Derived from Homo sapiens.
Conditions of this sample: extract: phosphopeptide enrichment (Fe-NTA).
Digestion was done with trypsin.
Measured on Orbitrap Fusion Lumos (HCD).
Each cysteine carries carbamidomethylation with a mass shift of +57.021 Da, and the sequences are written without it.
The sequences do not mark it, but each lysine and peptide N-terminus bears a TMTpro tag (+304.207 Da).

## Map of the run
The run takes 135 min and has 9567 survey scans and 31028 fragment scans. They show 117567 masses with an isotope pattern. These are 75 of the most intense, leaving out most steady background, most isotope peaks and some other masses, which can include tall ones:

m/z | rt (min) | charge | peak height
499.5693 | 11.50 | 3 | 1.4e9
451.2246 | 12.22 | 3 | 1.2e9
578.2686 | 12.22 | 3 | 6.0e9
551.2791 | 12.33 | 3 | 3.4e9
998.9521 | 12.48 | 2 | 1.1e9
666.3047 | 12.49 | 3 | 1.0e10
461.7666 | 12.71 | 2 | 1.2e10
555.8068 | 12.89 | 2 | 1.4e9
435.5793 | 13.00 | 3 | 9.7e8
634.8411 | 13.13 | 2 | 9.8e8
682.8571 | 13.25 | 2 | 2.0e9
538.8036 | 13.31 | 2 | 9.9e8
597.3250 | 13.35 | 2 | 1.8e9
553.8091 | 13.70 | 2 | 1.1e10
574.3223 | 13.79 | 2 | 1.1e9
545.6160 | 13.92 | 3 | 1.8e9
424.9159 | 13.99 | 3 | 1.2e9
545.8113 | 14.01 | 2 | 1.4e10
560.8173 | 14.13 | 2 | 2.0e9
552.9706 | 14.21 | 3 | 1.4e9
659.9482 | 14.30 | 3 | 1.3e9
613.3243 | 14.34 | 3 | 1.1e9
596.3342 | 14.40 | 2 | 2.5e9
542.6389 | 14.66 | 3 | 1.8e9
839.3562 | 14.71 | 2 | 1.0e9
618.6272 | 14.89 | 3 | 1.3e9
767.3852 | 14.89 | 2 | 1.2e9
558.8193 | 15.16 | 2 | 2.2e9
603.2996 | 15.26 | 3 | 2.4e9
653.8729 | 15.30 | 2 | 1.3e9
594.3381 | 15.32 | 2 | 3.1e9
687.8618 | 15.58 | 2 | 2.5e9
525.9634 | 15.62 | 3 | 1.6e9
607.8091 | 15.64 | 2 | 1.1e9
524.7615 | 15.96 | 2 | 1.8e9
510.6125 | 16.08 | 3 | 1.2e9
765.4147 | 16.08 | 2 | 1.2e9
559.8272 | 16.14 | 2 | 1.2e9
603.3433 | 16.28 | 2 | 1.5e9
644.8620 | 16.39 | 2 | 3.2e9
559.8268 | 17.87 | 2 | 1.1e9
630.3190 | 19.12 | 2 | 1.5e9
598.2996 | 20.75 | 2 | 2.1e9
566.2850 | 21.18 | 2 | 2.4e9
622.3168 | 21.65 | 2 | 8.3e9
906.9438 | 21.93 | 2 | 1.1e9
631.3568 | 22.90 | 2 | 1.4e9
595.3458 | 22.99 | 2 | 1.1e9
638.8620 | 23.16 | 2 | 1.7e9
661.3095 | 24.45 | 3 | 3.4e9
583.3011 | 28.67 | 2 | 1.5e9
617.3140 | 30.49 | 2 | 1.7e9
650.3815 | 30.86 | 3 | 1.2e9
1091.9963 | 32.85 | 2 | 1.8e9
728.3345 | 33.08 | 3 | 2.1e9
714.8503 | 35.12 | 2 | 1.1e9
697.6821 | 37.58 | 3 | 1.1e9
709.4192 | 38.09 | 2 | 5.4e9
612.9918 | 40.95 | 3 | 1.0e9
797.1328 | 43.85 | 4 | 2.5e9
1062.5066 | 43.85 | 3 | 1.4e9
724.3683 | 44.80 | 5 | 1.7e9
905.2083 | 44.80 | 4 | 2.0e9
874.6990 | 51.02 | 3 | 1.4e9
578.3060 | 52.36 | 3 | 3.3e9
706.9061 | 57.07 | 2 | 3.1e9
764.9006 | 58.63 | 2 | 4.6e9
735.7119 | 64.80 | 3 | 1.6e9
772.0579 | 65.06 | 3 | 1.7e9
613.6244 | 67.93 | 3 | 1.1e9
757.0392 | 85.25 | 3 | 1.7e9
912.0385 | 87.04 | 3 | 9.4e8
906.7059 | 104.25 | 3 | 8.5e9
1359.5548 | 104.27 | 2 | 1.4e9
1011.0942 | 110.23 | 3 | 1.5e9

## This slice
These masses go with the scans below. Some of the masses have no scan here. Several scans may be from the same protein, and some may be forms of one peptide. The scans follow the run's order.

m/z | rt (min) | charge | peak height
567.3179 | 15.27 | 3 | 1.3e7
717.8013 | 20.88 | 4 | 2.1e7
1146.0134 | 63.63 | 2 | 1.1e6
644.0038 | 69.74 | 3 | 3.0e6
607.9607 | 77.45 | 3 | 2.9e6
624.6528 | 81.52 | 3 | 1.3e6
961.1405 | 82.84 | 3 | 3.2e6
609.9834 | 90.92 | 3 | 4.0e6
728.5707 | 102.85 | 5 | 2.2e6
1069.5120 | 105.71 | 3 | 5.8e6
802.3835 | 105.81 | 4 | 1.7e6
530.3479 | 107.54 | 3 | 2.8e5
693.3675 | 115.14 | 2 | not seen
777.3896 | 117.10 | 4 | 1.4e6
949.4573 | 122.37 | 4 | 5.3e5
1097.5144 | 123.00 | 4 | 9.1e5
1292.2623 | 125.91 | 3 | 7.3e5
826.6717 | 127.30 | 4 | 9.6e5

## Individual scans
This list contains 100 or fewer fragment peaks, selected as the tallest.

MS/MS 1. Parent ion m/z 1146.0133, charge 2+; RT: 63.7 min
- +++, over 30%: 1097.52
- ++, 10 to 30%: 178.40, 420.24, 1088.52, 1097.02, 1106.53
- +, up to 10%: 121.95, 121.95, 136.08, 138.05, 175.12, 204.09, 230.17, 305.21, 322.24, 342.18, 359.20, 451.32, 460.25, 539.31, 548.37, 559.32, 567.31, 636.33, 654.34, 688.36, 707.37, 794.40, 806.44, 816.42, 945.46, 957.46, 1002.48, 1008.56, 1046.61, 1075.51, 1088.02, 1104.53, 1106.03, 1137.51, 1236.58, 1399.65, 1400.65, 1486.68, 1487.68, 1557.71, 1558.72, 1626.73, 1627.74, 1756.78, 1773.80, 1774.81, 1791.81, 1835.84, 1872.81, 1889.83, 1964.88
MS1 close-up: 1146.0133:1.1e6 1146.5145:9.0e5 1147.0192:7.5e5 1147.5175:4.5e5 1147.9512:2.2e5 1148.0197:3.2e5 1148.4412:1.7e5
Assigned peaks: 136.08 -> immonium Y, 175.12 -> y1, 305.21 -> cleaved tag, 342.18 -> y3-NH3, 359.20 -> y3, 420.24 -> b1, 460.25 -> y4, 539.31 -> a2, 559.32 -> y5, 567.31 -> b2, 636.33 -> b3-H3PO4, 688.36 -> y6, 707.37 -> b4-H3PO4, 794.40 -> b5-H3PO4, 816.42 -> y7, 945.46 -> y8, 957.46 -> b6-H3PO4, 1002.48 -> y9, 1097.02 -> parent-H3PO4^2+, 1104.53 -> b7-H3PO4, 1236.58 -> y11, 1399.65 -> y12, 1400.65 -> y12 13C, 1486.68 -> y13, 1487.68 -> y13 13C, 1557.71 -> y14, 1626.73 -> y15-H3PO4, 1773.80 -> y16-H3PO4
Best match: DFS(ph)ASYFSGEQEVTPSR [98%]

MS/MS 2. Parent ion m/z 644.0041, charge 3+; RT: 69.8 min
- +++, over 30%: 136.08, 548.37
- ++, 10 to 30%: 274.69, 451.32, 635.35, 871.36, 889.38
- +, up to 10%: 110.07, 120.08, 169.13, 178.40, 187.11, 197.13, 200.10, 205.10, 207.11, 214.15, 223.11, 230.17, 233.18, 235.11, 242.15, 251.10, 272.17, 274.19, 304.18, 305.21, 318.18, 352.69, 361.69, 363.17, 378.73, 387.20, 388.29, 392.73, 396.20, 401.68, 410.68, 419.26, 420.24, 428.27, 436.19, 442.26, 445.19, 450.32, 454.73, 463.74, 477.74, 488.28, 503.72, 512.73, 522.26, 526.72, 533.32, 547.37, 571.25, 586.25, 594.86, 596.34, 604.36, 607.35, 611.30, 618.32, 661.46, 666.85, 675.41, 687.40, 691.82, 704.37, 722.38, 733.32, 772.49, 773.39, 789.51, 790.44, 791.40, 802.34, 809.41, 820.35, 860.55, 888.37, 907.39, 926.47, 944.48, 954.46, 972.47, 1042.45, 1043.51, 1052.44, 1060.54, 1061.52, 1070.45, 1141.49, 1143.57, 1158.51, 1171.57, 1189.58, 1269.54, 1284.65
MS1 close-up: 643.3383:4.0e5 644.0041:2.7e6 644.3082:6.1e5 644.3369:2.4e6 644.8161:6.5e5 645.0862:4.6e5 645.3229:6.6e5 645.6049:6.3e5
Assigned peaks: 120.08 -> immonium F, 136.08 -> immonium Y, 200.10 -> int. AQ, 207.11 -> int. FS-CO, 214.15 -> int. QL-CO, 223.11 -> int. SY-CO, 235.11 -> int. FS, 242.15 -> int. QL, 251.10 -> int. SY, 274.69 -> y2^2+, 305.21 -> cleaved tag, 363.17 -> int. YAQ, 419.26 -> b1, 451.32 -> y1, 488.28 -> b2-H3PO4, 548.37 -> y2, 586.25 -> b2, 635.35 -> b3-H3PO4, 661.46 -> y3, 722.38 -> b4-H3PO4, 733.32 -> b3, 772.49 -> y4-NH3, 789.51 -> y4, 802.34 -> b4-H2O, 809.41 -> b5-H3PO4, 820.35 -> b4, 860.55 -> y5, 889.38 -> b5-H2O, 907.39 -> b5, 972.47 -> b6-H3PO4, 1042.45 -> a6, 1043.51 -> b7-H3PO4, 1052.44 -> b6-H2O, 1070.45 -> b6, 1141.49 -> b7, 1171.57 -> b8-H3PO4, 1269.54 -> b8, 1284.65 -> b9-H3PO4
Best match: NS(ph)FSSYAQLPK [99%]

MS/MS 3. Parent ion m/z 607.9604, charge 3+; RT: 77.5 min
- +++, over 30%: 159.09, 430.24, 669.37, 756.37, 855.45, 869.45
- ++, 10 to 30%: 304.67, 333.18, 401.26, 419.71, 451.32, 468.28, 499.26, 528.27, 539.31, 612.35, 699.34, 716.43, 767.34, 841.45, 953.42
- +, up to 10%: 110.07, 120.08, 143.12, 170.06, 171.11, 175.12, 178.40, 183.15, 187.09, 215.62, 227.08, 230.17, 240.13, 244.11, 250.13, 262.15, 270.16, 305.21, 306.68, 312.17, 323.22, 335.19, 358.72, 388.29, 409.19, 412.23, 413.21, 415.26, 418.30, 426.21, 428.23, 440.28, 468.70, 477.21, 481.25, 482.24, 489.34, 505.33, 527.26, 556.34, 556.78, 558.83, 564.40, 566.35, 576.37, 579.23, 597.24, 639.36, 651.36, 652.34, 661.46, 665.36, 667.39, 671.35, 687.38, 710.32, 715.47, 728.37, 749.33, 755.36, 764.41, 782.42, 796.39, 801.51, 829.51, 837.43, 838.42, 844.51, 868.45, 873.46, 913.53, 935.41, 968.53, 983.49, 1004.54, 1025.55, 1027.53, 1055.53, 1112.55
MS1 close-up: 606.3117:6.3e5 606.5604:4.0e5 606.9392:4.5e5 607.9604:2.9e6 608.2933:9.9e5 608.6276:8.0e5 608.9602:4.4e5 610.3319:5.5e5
Assigned peaks: 143.12 -> int. GL-CO, 159.09 -> immonium W, 171.11 -> int. GL, 175.12 -> y1, 215.62 -> y4^2+, 244.11 -> int. WG, 250.13 -> y5-H3PO4^2+, 262.15 -> y2, 305.21 -> cleaved tag, 306.68 -> y6-H3PO4^2+, 335.19 -> y7-H3PO4^2+, 412.23 -> y4-H2O, 413.21 -> y4-NH3, 428.23 -> y8-H3PO4^2+, 430.24 -> y4, 440.28 -> a1, 468.28 -> b1, 468.70 -> y8-NH3^2+, 477.21 -> y8^2+, 499.26 -> y5-H3PO4, 539.31 -> b2, 579.23 -> y5-H2O, 597.24 -> y5, 612.35 -> y6-H3PO4, 669.37 -> y7-H3PO4, 671.35 -> a3, 699.34 -> b3, 710.32 -> y6, 728.37 -> a4, 749.33 -> y7-H2O, 756.37 -> b4, 767.34 -> y7, 841.45 -> a5, 855.45 -> y8-H3PO4, 869.45 -> b5, 935.41 -> y8-H2O, 953.42 -> y8, 968.53 -> y9-H3PO4, 1025.55 -> y10-H3PO4, 1027.53 -> a6, 1055.53 -> b6, 1112.55 -> b7
Best match: YACGLWGLS(ph)PASR [99%]

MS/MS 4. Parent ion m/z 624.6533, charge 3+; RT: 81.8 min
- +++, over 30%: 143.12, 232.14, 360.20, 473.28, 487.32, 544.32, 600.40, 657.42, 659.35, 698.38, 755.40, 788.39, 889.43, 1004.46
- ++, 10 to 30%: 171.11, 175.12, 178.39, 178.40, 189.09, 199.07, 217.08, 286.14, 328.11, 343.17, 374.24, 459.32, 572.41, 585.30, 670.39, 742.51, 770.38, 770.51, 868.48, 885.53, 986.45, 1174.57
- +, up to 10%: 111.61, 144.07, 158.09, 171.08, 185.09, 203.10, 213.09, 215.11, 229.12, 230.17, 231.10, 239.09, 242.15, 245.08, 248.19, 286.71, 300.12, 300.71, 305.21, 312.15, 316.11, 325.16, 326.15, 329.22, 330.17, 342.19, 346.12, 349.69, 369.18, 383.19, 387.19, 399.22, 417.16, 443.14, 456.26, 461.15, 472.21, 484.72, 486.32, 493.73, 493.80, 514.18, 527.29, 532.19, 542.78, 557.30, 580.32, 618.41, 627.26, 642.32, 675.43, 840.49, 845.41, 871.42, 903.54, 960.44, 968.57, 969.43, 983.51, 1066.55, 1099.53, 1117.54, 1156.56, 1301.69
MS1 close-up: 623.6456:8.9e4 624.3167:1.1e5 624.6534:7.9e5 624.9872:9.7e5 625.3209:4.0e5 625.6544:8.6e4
Assigned peaks: 143.12 -> int. LG-CO, 158.09 -> y1-NH3, 171.11 -> int. LG, 175.12 -> y1, 189.09 -> int. DT-CO, 199.07 -> int. DT-H2O, 203.10 -> int. TE-CO, 213.09 -> int. TE-H2O, 215.11 -> y2-NH3, 217.08 -> int. DT, 229.12 -> int. ID, 231.10 -> int. TE, 232.14 -> y2, 242.15 -> int. IQ, 245.08 -> int. ED, 286.14 -> int. GID, 305.21 -> cleaved tag, 312.15 -> int. IDT-H2O, 316.11 -> int. EDA, 328.11 -> int. DTE-H2O, 330.17 -> int. IDT, 342.19 -> y3-H2O, 343.17 -> y3-NH3, 346.12 -> int. DTE, 360.20 -> y3, 387.19 -> int. GIDT, 399.22 -> int. LGID, 417.16 -> int. TEDA, 456.26 -> y4-NH3, 461.15 -> int. DTED, 472.21 -> b1, 473.28 -> y4, 487.32 -> b2-H3PO4, 493.73 -> y9-H2O^2+, 527.29 -> y5-NH3, 544.32 -> y5, 557.30 -> a2, 585.30 -> b2, 600.40 -> b3-H3PO4, 642.32 -> y6-NH3, 657.42 -> b4-H3PO4, 659.35 -> y6, 670.39 -> a3, 698.38 -> b3, 755.40 -> b4, 770.38 -> y7-H2O, 770.51 -> b5-H3PO4, 788.39 -> y7, 840.49 -> a5, 868.48 -> b5, 871.42 -> y8-H2O, 885.53 -> b6-H3PO4, 889.43 -> y8, 983.51 -> b6, 986.45 -> y9-H2O, 1004.46 -> y9, 1066.55 -> b7-H2O, 1099.53 -> y10-H2O, 1117.54 -> y10, 1156.56 -> y11-H2O, 1174.57 -> y11, 1301.69 -> b10-H3PO4
Best match: S(ph)LLGIDTEDAIQGR [99%]

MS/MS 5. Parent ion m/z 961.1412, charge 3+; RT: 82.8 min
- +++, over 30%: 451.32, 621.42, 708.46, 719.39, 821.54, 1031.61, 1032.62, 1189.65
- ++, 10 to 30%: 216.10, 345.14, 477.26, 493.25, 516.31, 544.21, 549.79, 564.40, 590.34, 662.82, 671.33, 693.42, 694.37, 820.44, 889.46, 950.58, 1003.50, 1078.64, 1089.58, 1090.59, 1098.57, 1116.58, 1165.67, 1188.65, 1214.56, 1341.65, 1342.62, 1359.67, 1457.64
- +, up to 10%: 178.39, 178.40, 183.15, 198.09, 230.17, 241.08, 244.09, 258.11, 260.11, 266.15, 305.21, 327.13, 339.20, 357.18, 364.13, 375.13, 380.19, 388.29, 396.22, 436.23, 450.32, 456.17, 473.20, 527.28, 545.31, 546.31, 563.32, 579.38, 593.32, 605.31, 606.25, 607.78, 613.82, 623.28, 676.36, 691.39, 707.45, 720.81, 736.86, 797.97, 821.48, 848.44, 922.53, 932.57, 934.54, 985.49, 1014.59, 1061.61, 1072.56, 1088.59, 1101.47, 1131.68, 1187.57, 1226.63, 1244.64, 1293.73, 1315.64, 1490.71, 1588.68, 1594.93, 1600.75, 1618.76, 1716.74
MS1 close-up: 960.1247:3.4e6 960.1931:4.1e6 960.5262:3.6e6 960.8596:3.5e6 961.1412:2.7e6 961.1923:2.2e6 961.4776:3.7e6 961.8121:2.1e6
Assigned peaks: 198.09 -> int. QS-H2O, 216.10 -> int. QS, 244.09 -> int. QD, 258.11 -> int. QE, 260.11 -> int. MQ, 305.21 -> cleaved tag, 327.13 -> int. SQE-H2O, 345.14 -> int. SQE, 357.18 -> int. LQD, 375.13 -> int. QDM, 451.32 -> y1, 473.20 -> int. QSQE, 477.26 -> b2, 564.40 -> y2, 590.34 -> b3, 621.42 -> y3, 691.39 -> a4, 708.46 -> y4, 719.39 -> b4, 820.44 -> b5, 821.54 -> y5, 889.46 -> b6-H3PO4, 932.57 -> y6-H2O, 950.58 -> y6, 1003.50 -> b7-H3PO4, 1061.61 -> y7-NH3, 1078.64 -> y7, 1101.47 -> b7, 1116.58 -> b8-H3PO4, 1165.67 -> y8, 1214.56 -> b8, 1244.64 -> b9-H3PO4, 1293.73 -> y9, 1342.62 -> b9, 1359.67 -> b10-H3PO4, 1457.64 -> b10, 1490.71 -> b11-H3PO4, 1588.68 -> b11, 1618.76 -> b12-H3PO4, 1716.74 -> b12
Best match: GDLETS(ph)NLQDMQSQEISGLK [98%]

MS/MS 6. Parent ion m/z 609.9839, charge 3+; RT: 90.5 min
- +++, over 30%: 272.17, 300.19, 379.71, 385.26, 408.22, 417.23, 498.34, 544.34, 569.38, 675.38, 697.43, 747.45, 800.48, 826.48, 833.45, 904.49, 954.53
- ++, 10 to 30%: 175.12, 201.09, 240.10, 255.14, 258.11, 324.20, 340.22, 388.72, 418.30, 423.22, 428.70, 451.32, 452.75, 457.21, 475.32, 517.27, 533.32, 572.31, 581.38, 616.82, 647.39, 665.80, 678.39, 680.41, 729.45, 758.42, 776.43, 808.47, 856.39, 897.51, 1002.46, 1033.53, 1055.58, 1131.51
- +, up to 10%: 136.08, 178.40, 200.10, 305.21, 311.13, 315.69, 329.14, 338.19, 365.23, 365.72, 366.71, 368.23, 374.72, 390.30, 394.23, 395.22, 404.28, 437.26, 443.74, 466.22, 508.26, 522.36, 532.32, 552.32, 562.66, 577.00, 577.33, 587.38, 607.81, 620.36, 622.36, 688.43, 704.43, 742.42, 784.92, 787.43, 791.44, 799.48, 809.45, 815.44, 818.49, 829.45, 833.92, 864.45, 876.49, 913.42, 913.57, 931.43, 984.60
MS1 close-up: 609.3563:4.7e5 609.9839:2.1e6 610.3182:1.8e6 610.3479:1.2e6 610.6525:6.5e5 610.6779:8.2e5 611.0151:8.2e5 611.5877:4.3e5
Assigned peaks: 175.12 -> y1, 200.10 -> int. QA, 201.09 -> int. AE, 240.10 -> int. EQ-H2O, 255.14 -> y2-NH3, 258.11 -> int. EQ, 272.17 -> y2, 305.21 -> cleaved tag, 311.13 -> int. AEQ-H2O, 329.14 -> int. AEQ, 368.23 -> y3-NH3, 385.26 -> y3, 390.30 -> a1, 418.30 -> b1, 475.32 -> b2, 498.34 -> y4, 544.34 -> b3-H3PO4, 569.38 -> y5, 675.38 -> b4-H3PO4, 680.41 -> y6-NH3, 697.43 -> y6, 776.43 -> b5-H3PO4, 808.47 -> y7-H2O, 809.45 -> y7-NH3, 826.48 -> y7, 833.45 -> b6-H3PO4, 856.39 -> b5-H2O, 897.51 -> y8, 904.49 -> b7-H3PO4, 913.42 -> b6-H2O, 931.43 -> b6, 954.53 -> y9, 1002.46 -> b7, 1033.53 -> b8-H3PO4, 1055.58 -> y10, 1131.51 -> b8
Best match: IGS(ph)MTGAEQALLPR [99%]

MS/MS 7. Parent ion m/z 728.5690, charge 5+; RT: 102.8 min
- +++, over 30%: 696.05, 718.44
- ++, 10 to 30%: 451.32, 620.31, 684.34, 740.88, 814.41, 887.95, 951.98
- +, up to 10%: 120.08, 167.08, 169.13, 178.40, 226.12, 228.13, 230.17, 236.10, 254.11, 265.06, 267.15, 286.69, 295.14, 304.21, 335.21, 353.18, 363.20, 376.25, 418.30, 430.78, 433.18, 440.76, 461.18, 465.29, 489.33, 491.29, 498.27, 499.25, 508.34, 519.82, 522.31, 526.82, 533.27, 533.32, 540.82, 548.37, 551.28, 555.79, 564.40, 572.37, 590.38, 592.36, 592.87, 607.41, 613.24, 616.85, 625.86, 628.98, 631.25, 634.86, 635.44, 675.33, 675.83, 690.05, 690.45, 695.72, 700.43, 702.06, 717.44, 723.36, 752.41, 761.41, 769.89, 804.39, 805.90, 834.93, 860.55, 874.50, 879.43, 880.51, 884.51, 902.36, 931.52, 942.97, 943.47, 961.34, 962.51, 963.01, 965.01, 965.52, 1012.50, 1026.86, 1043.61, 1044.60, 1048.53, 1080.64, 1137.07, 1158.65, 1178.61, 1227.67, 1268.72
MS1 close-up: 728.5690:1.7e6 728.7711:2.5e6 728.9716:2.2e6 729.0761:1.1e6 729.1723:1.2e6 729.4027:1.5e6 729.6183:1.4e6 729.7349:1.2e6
Assigned peaks: 120.08 -> immonium F, 226.12 -> int. QP, 228.13 -> int. VQ, 265.06 -> int. PS(ph), 267.15 -> int. FF-CO, 295.14 -> int. FF, 304.21 -> y2^2+, 376.25 -> b1, 440.76 -> y5^2+, 451.32 -> y1, 461.18 -> int. PS(ph)PV, 489.33 -> b2, 498.27 -> y6^2+, 499.25 -> int. PSSVQ, 555.79 -> y7^2+, 572.37 -> b3-H2O, 590.38 -> b3, 607.41 -> y2, 620.31 -> y8^2+, 675.33 -> y9-H2O^2+, 675.83 -> y9-NH3^2+, 684.34 -> y9^2+, 690.45 -> a4, 700.43 -> b4-H2O, 718.44 -> b4, 740.88 -> y10^2+, 805.90 -> y11-NH3^2+, 814.41 -> y11^2+, 879.43 -> y12-NH3^2+, 880.51 -> y5, 884.51 -> b6-H3PO4, 887.95 -> y12^2+, 942.97 -> y13-H2O^2+, 943.47 -> y13-NH3^2+, 951.98 -> y13^2+, 1080.64 -> b8-H3PO4, 1137.07 -> y17^2+, 1178.61 -> b8, 1268.72 -> b10-H3PO4
Best match: ALTQPS(ph)PVSTPSSVQFFLQEDDSADRK [99%]

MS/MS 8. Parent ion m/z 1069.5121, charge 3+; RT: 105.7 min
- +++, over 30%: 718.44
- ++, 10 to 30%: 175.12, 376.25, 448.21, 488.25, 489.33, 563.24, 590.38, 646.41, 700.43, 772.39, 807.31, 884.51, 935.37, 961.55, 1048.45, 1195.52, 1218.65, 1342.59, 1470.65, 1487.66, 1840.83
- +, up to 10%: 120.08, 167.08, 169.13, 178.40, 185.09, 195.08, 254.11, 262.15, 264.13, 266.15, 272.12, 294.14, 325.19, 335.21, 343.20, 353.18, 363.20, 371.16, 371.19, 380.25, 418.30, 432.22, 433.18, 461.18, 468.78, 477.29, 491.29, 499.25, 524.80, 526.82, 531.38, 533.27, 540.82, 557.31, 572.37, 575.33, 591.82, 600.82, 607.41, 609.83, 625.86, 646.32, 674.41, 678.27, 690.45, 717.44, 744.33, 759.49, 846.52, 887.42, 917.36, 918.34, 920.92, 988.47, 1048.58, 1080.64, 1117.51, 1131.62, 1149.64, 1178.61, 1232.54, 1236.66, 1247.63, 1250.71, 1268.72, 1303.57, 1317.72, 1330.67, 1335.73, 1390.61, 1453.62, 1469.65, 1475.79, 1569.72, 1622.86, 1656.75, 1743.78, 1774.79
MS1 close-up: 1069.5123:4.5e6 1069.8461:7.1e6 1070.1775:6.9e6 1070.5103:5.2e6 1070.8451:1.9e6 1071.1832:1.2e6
Against scan 7, the neutral mass is about 432.29 Da lighter. Shared peaks include that scan's b1, b2, b3, b4 and b8. Moved by the same mass, divided by the ion's charge: that scan's y2 to 175.12 (y1 here), y5 to 448.21 (y4 here), y17^2+ to 920.92 (y16^2+ here).
Assigned peaks: 120.08 -> immonium F, 167.08 -> int. PS-H2O, 175.12 -> y1, 185.09 -> int. PS, 254.11 -> int. PSS-H2O, 272.12 -> int. PSS, 325.19 -> int. LTQ-H2O, 343.20 -> int. LTQ, 353.18 -> int. LQE-H2O, 371.19 -> int. LQE, 376.25 -> b1, 448.21 -> y4, 461.18 -> int. PS(ph)PV, 489.33 -> b2, 499.25 -> int. PSSVQ, 563.24 -> y5, 572.37 -> b3-H2O, 590.38 -> b3, 646.32 -> int. PSSVQF, 678.27 -> y6, 690.45 -> a4, 700.43 -> b4-H2O, 718.44 -> b4, 807.31 -> y7, 884.51 -> b6-H3PO4, 917.36 -> y8-H2O, 918.34 -> y8-NH3, 920.92 -> y16^2+, 935.37 -> y8, 1048.45 -> y9, 1080.64 -> b8-H3PO4, 1178.61 -> b8, 1195.52 -> y10, 1247.63 -> b9-H2O, 1268.72 -> b10-H3PO4, 1342.59 -> y11, 1453.62 -> y12-NH3, 1470.65 -> y12, 1569.72 -> y13, 1656.75 -> y14, 1743.78 -> y15, 1840.83 -> y16
Best match: ALTQPS(ph)PVSTPSSVQFFLQEDDSADR [99%]

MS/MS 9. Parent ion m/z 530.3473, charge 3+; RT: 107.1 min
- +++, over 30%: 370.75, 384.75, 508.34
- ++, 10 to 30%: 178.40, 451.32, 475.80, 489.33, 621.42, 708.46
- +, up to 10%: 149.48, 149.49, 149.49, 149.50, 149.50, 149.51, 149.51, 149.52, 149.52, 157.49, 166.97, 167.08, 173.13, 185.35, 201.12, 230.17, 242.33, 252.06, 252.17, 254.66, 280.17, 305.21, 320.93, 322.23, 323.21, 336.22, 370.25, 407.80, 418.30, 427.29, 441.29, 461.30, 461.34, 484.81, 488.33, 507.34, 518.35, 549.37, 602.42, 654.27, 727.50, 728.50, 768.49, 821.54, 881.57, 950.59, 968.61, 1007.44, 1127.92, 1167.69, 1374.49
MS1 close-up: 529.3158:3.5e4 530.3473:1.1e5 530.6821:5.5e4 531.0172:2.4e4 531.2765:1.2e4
Assigned peaks: 280.17 -> int. LS(-h2o)P, 305.21 -> cleaved tag, 418.30 -> b1, 451.32 -> y1, 461.34 -> a2, 489.33 -> b2, 508.34 -> y2, 602.42 -> b3, 621.42 -> y3, 708.46 -> y4, 768.49 -> b5, 821.54 -> y5, 881.57 -> b6, 950.59 -> b7-H2O, 968.61 -> b7
Best match: LALS(-h2o)PLSLGK [90%]

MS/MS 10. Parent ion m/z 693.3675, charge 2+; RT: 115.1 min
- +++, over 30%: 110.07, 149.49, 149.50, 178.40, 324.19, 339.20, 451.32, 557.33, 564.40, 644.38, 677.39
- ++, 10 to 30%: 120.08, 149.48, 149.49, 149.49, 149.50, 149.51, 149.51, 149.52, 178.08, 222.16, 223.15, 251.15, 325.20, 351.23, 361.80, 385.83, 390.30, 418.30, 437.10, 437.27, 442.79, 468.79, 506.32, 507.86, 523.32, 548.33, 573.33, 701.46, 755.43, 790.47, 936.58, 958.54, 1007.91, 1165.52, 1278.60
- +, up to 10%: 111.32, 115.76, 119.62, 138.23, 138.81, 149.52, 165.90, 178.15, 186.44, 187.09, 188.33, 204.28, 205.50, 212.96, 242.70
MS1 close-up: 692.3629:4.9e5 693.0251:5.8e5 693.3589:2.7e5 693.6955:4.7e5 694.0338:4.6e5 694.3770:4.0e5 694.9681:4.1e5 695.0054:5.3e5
Assigned peaks: -
Best match: no confident match

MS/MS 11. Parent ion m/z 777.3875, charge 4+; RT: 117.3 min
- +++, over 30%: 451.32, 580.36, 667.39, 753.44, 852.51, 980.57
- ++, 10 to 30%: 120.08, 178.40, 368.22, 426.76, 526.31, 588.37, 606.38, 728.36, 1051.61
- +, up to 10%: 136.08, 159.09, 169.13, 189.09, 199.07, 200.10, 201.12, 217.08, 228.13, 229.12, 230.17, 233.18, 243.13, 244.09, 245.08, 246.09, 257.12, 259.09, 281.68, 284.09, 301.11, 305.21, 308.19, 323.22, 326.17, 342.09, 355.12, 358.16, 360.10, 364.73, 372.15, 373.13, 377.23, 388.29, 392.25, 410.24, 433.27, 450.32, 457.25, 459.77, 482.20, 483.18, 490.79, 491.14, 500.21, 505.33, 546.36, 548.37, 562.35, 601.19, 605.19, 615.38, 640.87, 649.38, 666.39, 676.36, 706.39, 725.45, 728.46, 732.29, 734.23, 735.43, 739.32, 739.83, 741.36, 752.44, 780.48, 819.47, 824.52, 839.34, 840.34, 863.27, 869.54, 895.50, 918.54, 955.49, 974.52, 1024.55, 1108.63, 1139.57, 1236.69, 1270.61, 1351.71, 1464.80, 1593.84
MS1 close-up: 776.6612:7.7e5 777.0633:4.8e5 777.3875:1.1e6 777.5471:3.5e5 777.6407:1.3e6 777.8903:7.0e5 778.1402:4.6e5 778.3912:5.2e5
Assigned peaks: 120.08 -> immonium F, 189.09 -> int. SE-CO, 199.07 -> int. SE-H2O, 200.10 -> int. QA, 201.12 -> int. IS, 217.08 -> int. SE, 228.13 -> int. VQ, 229.12 -> int. DL, 243.13 -> int. LE, 244.09 -> int. QD, 245.08 -> int. DE, 246.09 -> int. NM, 257.12 -> int. QAG, 259.09 -> int. EE, 281.68 -> y2-H2O^2+, 301.11 -> int. GQD, 305.21 -> cleaved tag, 342.09 -> int. DED-H2O, 355.12 -> int. EEN-H2O, 358.16 -> int. DLE, 360.10 -> int. DED, 372.15 -> int. AGQD, 373.13 -> int. EEN, 392.25 -> b1, 451.32 -> y1, 491.14 -> int. MDED, 505.33 -> b2, 562.35 -> y2-H2O, 580.36 -> y2, 588.37 -> b3-H2O, 606.38 -> b3, 649.38 -> y3-H2O, 667.39 -> y3, 725.45 -> a4, 735.43 -> b4-H2O, 753.44 -> b4, 780.48 -> y4, 824.52 -> a5, 852.51 -> b5, 895.50 -> y5, 980.57 -> b6, 1024.55 -> y6, 1051.61 -> b7, 1108.63 -> b8, 1139.57 -> y7, 1236.69 -> b9, 1270.61 -> y8, 1351.71 -> b10, 1464.80 -> b11, 1593.84 -> b12
Best match: SLTFVQAGQDLEENMDEDISEK [99%]

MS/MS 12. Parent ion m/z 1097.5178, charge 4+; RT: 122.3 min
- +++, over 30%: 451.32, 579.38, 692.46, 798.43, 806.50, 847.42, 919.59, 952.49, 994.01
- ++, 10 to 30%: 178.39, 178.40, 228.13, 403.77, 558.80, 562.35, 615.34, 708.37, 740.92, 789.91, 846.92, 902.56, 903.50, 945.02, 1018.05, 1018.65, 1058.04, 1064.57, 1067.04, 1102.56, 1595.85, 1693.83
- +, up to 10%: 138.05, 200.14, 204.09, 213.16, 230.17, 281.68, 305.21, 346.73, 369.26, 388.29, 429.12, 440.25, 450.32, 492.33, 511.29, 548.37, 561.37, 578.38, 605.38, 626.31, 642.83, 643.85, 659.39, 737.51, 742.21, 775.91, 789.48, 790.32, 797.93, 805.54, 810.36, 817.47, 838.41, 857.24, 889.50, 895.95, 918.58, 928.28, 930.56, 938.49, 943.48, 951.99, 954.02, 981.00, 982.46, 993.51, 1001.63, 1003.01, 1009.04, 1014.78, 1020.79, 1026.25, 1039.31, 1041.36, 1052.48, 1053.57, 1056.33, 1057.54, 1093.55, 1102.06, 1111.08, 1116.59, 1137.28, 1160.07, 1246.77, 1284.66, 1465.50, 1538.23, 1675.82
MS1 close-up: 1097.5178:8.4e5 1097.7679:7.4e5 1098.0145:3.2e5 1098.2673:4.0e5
Assigned peaks: 200.14 -> int. LN-CO, 213.16 -> int. LV, 228.13 -> int. LN, 281.68 -> y2-NH3^2+, 305.21 -> cleaved tag, 346.73 -> y3^2+, 369.26 -> b1^2+, 403.77 -> b2-H3PO4^2+, 440.25 -> int. PLTQ, 451.32 -> y1, 511.29 -> int. PLTQA, 558.80 -> b4^2+, 561.37 -> y2-H2O, 562.35 -> y2-NH3, 579.38 -> y2, 615.34 -> b5^2+, 626.31 -> int. PLTQAD, 643.85 -> b6^2+, 659.39 -> b7-H3PO4^2+, 692.46 -> y3, 708.37 -> b7^2+, 737.51 -> b1, 740.92 -> b8-H3PO4^2+, 789.48 -> y4-NH3, 789.91 -> b8^2+, 798.43 -> b9-H3PO4^2+, 806.50 -> y4, 838.41 -> b9-H2O^2+, 847.42 -> b9^2+, 895.95 -> b10^2+, 902.56 -> y5-NH3, 903.50 -> b11-H3PO4^2+, 919.59 -> y5, 943.48 -> b11-H2O^2+, 952.49 -> b11^2+, 954.02 -> b12-H3PO4^2+, 994.01 -> b12-H2O^2+, 1001.63 -> y6-NH3, 1003.01 -> b12^2+, 1018.05 -> b13-H3PO4^2+, 1018.65 -> y6, 1053.57 -> b14-H3PO4^2+, 1058.04 -> b13-H2O^2+, 1067.04 -> b13^2+, 1093.55 -> b14-H2O^2+, 1102.56 -> b14^2+, 1111.08 -> b15-H3PO4^2+, 1116.59 -> b4, 1160.07 -> b15^2+, 1246.77 -> y8, 1595.85 -> b9-H3PO4, 1675.82 -> b9-H2O, 1693.83 -> b9
Best match: KS(ph)PDLGEYDPLTQADS(ph)DES(ph)EDDLVLNLQK [99%]

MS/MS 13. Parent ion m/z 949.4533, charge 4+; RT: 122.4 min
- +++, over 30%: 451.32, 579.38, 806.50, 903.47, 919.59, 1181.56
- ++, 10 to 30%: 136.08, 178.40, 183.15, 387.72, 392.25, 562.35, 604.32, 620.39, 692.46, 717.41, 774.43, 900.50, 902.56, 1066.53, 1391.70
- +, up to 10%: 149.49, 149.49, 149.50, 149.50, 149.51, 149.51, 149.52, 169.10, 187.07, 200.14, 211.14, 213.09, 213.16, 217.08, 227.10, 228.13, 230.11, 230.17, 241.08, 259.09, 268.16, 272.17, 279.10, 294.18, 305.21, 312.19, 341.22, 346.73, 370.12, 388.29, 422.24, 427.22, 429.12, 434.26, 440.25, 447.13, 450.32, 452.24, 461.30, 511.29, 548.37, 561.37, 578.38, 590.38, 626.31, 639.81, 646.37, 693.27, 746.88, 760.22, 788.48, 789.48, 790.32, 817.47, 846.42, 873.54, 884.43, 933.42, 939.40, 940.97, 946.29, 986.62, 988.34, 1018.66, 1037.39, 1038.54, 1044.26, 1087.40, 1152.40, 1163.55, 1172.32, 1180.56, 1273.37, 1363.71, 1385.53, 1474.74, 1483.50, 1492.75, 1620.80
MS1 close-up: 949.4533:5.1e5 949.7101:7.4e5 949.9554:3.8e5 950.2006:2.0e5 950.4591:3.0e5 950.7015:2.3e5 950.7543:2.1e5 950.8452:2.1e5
Against scan 12, the neutral mass is about 592.26 Da lighter. Recurring here: scan 12's y1, y2, y3, y3^2+, y4, y5 and y6.
Assigned peaks: 136.08 -> immonium Y, 183.15 -> int. PL-CO, 187.07 -> int. GE, 200.14 -> int. LN-CO, 211.14 -> int. PL, 213.09 -> int. PD, 213.16 -> int. LV, 228.13 -> int. LN, 230.11 -> int. TQ, 279.10 -> int. YD, 294.18 -> int. PLT-H2O, 305.21 -> cleaved tag, 312.19 -> int. PLT, 341.22 -> int. LNL, 346.73 -> y3^2+, 392.25 -> b1, 427.22 -> int. DPLT, 440.25 -> int. PLTQ, 447.13 -> int. DSDE, 451.32 -> y1, 461.30 -> a2, 511.29 -> int. PLTQA, 561.37 -> y2-H2O, 562.35 -> y2-NH3, 579.38 -> y2, 604.32 -> b3, 626.31 -> int. PLTQAD, 692.46 -> y3, 717.41 -> b4, 774.43 -> b5, 789.48 -> y4-NH3, 806.50 -> y4, 902.56 -> y5-NH3, 903.47 -> b6, 919.59 -> y5, 1018.66 -> y6, 1038.54 -> a7, 1066.53 -> b7, 1163.55 -> b8-H2O, 1181.56 -> b8, 1363.71 -> a10, 1391.70 -> b10, 1474.74 -> b11-H2O, 1492.75 -> b11, 1620.80 -> b12
Best match: SPDLGEYDPLTQADSDES(ph)EDDLVLNLQK [50%] or SPDLGEYDPLTQADS(ph)DESEDDLVLNLQK [45%]

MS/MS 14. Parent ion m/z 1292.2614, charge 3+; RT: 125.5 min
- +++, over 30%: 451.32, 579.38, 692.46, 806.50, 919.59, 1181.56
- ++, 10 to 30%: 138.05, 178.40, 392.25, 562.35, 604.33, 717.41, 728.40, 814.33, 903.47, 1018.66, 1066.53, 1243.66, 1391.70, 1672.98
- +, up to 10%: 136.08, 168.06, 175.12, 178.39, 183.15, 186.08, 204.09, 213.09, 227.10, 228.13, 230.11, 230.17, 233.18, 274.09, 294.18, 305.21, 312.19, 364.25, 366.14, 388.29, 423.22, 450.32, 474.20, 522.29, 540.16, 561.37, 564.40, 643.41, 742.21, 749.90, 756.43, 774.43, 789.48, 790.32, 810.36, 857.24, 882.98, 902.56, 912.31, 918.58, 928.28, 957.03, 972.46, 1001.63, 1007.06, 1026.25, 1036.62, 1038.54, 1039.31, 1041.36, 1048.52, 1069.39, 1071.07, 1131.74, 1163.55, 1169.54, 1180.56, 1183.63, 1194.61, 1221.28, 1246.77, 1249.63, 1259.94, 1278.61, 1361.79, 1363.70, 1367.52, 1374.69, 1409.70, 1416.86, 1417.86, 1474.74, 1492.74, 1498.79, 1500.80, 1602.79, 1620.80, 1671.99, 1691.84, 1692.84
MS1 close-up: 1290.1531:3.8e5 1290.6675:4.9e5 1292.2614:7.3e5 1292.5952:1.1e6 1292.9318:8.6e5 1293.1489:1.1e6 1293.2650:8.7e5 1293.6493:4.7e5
Compared with scan 12, the neutral mass is about 512.28 Da lighter. Recurring here: that scan's y1, y2, y3, y4, y5, y6 and y8. Shifted by that mass: scan 12's b9 to 1181.56 (b8 here).
Assigned peaks: 136.08 -> immonium Y, 213.09 -> int. PD, 228.13 -> int. LN, 230.11 -> int. TQ, 294.18 -> int. PLT-H2O, 305.21 -> cleaved tag, 312.19 -> int. PLT, 364.25 -> a1, 392.25 -> b1, 451.32 -> y1, 561.37 -> y2-H2O, 562.35 -> y2-NH3, 579.38 -> y2, 604.33 -> b3, 692.46 -> y3, 717.41 -> b4, 774.43 -> b5, 789.48 -> y4-NH3, 806.50 -> y4, 902.56 -> y5-NH3, 903.47 -> b6, 919.59 -> y5, 1001.63 -> y6-NH3, 1018.66 -> y6, 1038.54 -> a7, 1048.52 -> b7-H2O, 1066.53 -> b7, 1131.74 -> y7, 1163.55 -> b8-H2O, 1181.56 -> b8, 1246.77 -> y8, 1278.61 -> b9, 1361.79 -> y9, 1363.70 -> a10, 1391.70 -> b10, 1474.74 -> b11-H2O, 1492.74 -> b11, 1602.79 -> b12-H2O, 1620.80 -> b12, 1691.84 -> b13, 1692.84 -> b13 13C
Best match: SPDLGEYDPLTQADS(ph)DES(ph)EDDLVLNLQK [99%]

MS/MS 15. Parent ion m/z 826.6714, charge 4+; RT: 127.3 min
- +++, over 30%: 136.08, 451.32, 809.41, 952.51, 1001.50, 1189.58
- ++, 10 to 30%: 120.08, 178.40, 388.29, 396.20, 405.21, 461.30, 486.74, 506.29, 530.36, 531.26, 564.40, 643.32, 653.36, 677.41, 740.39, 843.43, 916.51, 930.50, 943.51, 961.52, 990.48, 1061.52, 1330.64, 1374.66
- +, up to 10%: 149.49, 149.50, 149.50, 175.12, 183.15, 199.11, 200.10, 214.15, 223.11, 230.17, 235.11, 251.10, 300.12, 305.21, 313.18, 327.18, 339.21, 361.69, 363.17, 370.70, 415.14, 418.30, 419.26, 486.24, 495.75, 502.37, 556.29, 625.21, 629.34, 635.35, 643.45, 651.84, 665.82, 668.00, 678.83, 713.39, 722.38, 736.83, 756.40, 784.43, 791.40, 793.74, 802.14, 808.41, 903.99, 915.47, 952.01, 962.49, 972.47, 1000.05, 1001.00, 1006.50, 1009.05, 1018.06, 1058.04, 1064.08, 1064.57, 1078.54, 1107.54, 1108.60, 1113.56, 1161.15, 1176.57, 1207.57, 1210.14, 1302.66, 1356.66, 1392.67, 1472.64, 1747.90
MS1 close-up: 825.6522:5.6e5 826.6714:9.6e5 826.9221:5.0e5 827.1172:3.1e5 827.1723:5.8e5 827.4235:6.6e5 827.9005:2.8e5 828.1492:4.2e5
Assigned peaks: 120.08 -> immonium F, 136.08 -> immonium Y, 175.12 -> y1, 199.11 -> int. PT, 200.10 -> int. AQ, 223.11 -> int. SY-CO, 235.11 -> int. SF, 251.10 -> int. SY, 305.21 -> cleaved tag, 313.18 -> int. AQL, 363.17 -> int. YAQ, 419.26 -> b1, 502.37 -> int. PK-CO, 506.29 -> b2, 530.36 -> int. PK, 556.29 -> y4, 635.35 -> b3-H2O, 643.32 -> y5, 643.45 -> int. LPK, 653.36 -> b3, 668.00 -> y14^3+, 722.38 -> b4-H2O, 736.83 -> y12^2+, 740.39 -> b4, 756.40 -> y6, 809.41 -> b5-H2O, 843.43 -> y7, 903.99 -> y13-H3PO4^2+, 916.51 -> b11^2+, 952.51 -> y14-H3PO4^2+, 962.49 -> a6, 972.47 -> b6-H2O, 990.48 -> b6, 1001.50 -> y14^2+, 1006.50 -> y8, 1009.05 -> y15-H3PO4^2+, 1058.04 -> y15^2+, 1061.52 -> b7, 1107.54 -> y9, 1108.60 -> y17-H3PO4^2+, 1113.56 -> y16-NH3^2+, 1176.57 -> y10-H3PO4, 1189.58 -> b8, 1302.66 -> b9, 1374.66 -> y12-H3PO4, 1472.64 -> y12
Best match: NSFSSYAQLPKPTS(ph)TYSLSSFFR [90%] or NSFSSYAQLPKPT(ph)STYSLSSFFR [5%]

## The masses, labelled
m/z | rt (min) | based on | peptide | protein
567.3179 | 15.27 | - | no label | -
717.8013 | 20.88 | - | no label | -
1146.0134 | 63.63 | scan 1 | DFS(ph)ASYFSGEQEVTPSR | CENPF
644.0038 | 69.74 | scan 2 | NS(ph)FSSYAQLPK | VIPAS39
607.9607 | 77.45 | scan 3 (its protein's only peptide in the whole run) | YACGLWGLS(ph)PASR | SF1 (rests on one peptide)
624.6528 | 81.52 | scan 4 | S(ph)LLGIDTEDAIQGR | CENPF
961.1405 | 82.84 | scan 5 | GDLETS(ph)NLQDMQSQEISGLK | CENPF
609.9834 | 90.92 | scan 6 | IGS(ph)MTGAEQALLPR | SLC4A2
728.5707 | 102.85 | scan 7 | ALTQPS(ph)PVSTPSSVQFFLQEDDSADRK | SLC4A2
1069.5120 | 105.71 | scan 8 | ALTQPS(ph)PVSTPSSVQFFLQEDDSADR | SLC4A2
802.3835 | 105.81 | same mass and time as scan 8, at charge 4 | ALTQPS(ph)PVSTPSSVQFFLQEDDSADR | SLC4A2
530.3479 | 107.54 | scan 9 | LALS(-h2o)PLSLGK | CENPF
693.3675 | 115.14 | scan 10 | no label | -
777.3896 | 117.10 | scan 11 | SLTFVQAGQDLEENMDEDISEK | NUDCD1
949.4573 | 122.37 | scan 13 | SPDLGEYDPLTQADSDES(ph)EDDLVLNLQK (site uncertain) | FAM234B
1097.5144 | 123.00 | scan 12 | KS(ph)PDLGEYDPLTQADS(ph)DES(ph)EDDLVLNLQK | FAM234B
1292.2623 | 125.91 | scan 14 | SPDLGEYDPLTQADS(ph)DES(ph)EDDLVLNLQK | FAM234B
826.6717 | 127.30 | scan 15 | NSFSSYAQLPKPTS(ph)TYSLSSFFR (site uncertain) | VIPAS39

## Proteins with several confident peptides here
- Scans 1, 4, 5 and 9: 4 peptides of Centromere protein F (CENPF, P49454). These scans cover residues 240-256, 1243-1262, 1654-1667 and 3020-3029 of its 3114 residues.
- Scans 2 and 15: 2 peptides of Spermatogenesis-defective protein 39 homolog (VIPAS39, Q9H9C1). These scans cover residues 92-114 of its 493 residues.
- Scans 6, 7 and 8: 3 peptides of Anion exchange protein 2 (SLC4A2, P04920). These scans cover residues 139-165 and 241-254 of its 1241 residues.
- Scans 12, 13 and 14: 2 peptides of Protein FAM234B (FAM234B, A2RU67). These scans cover residues 15-43 of its 622 residues.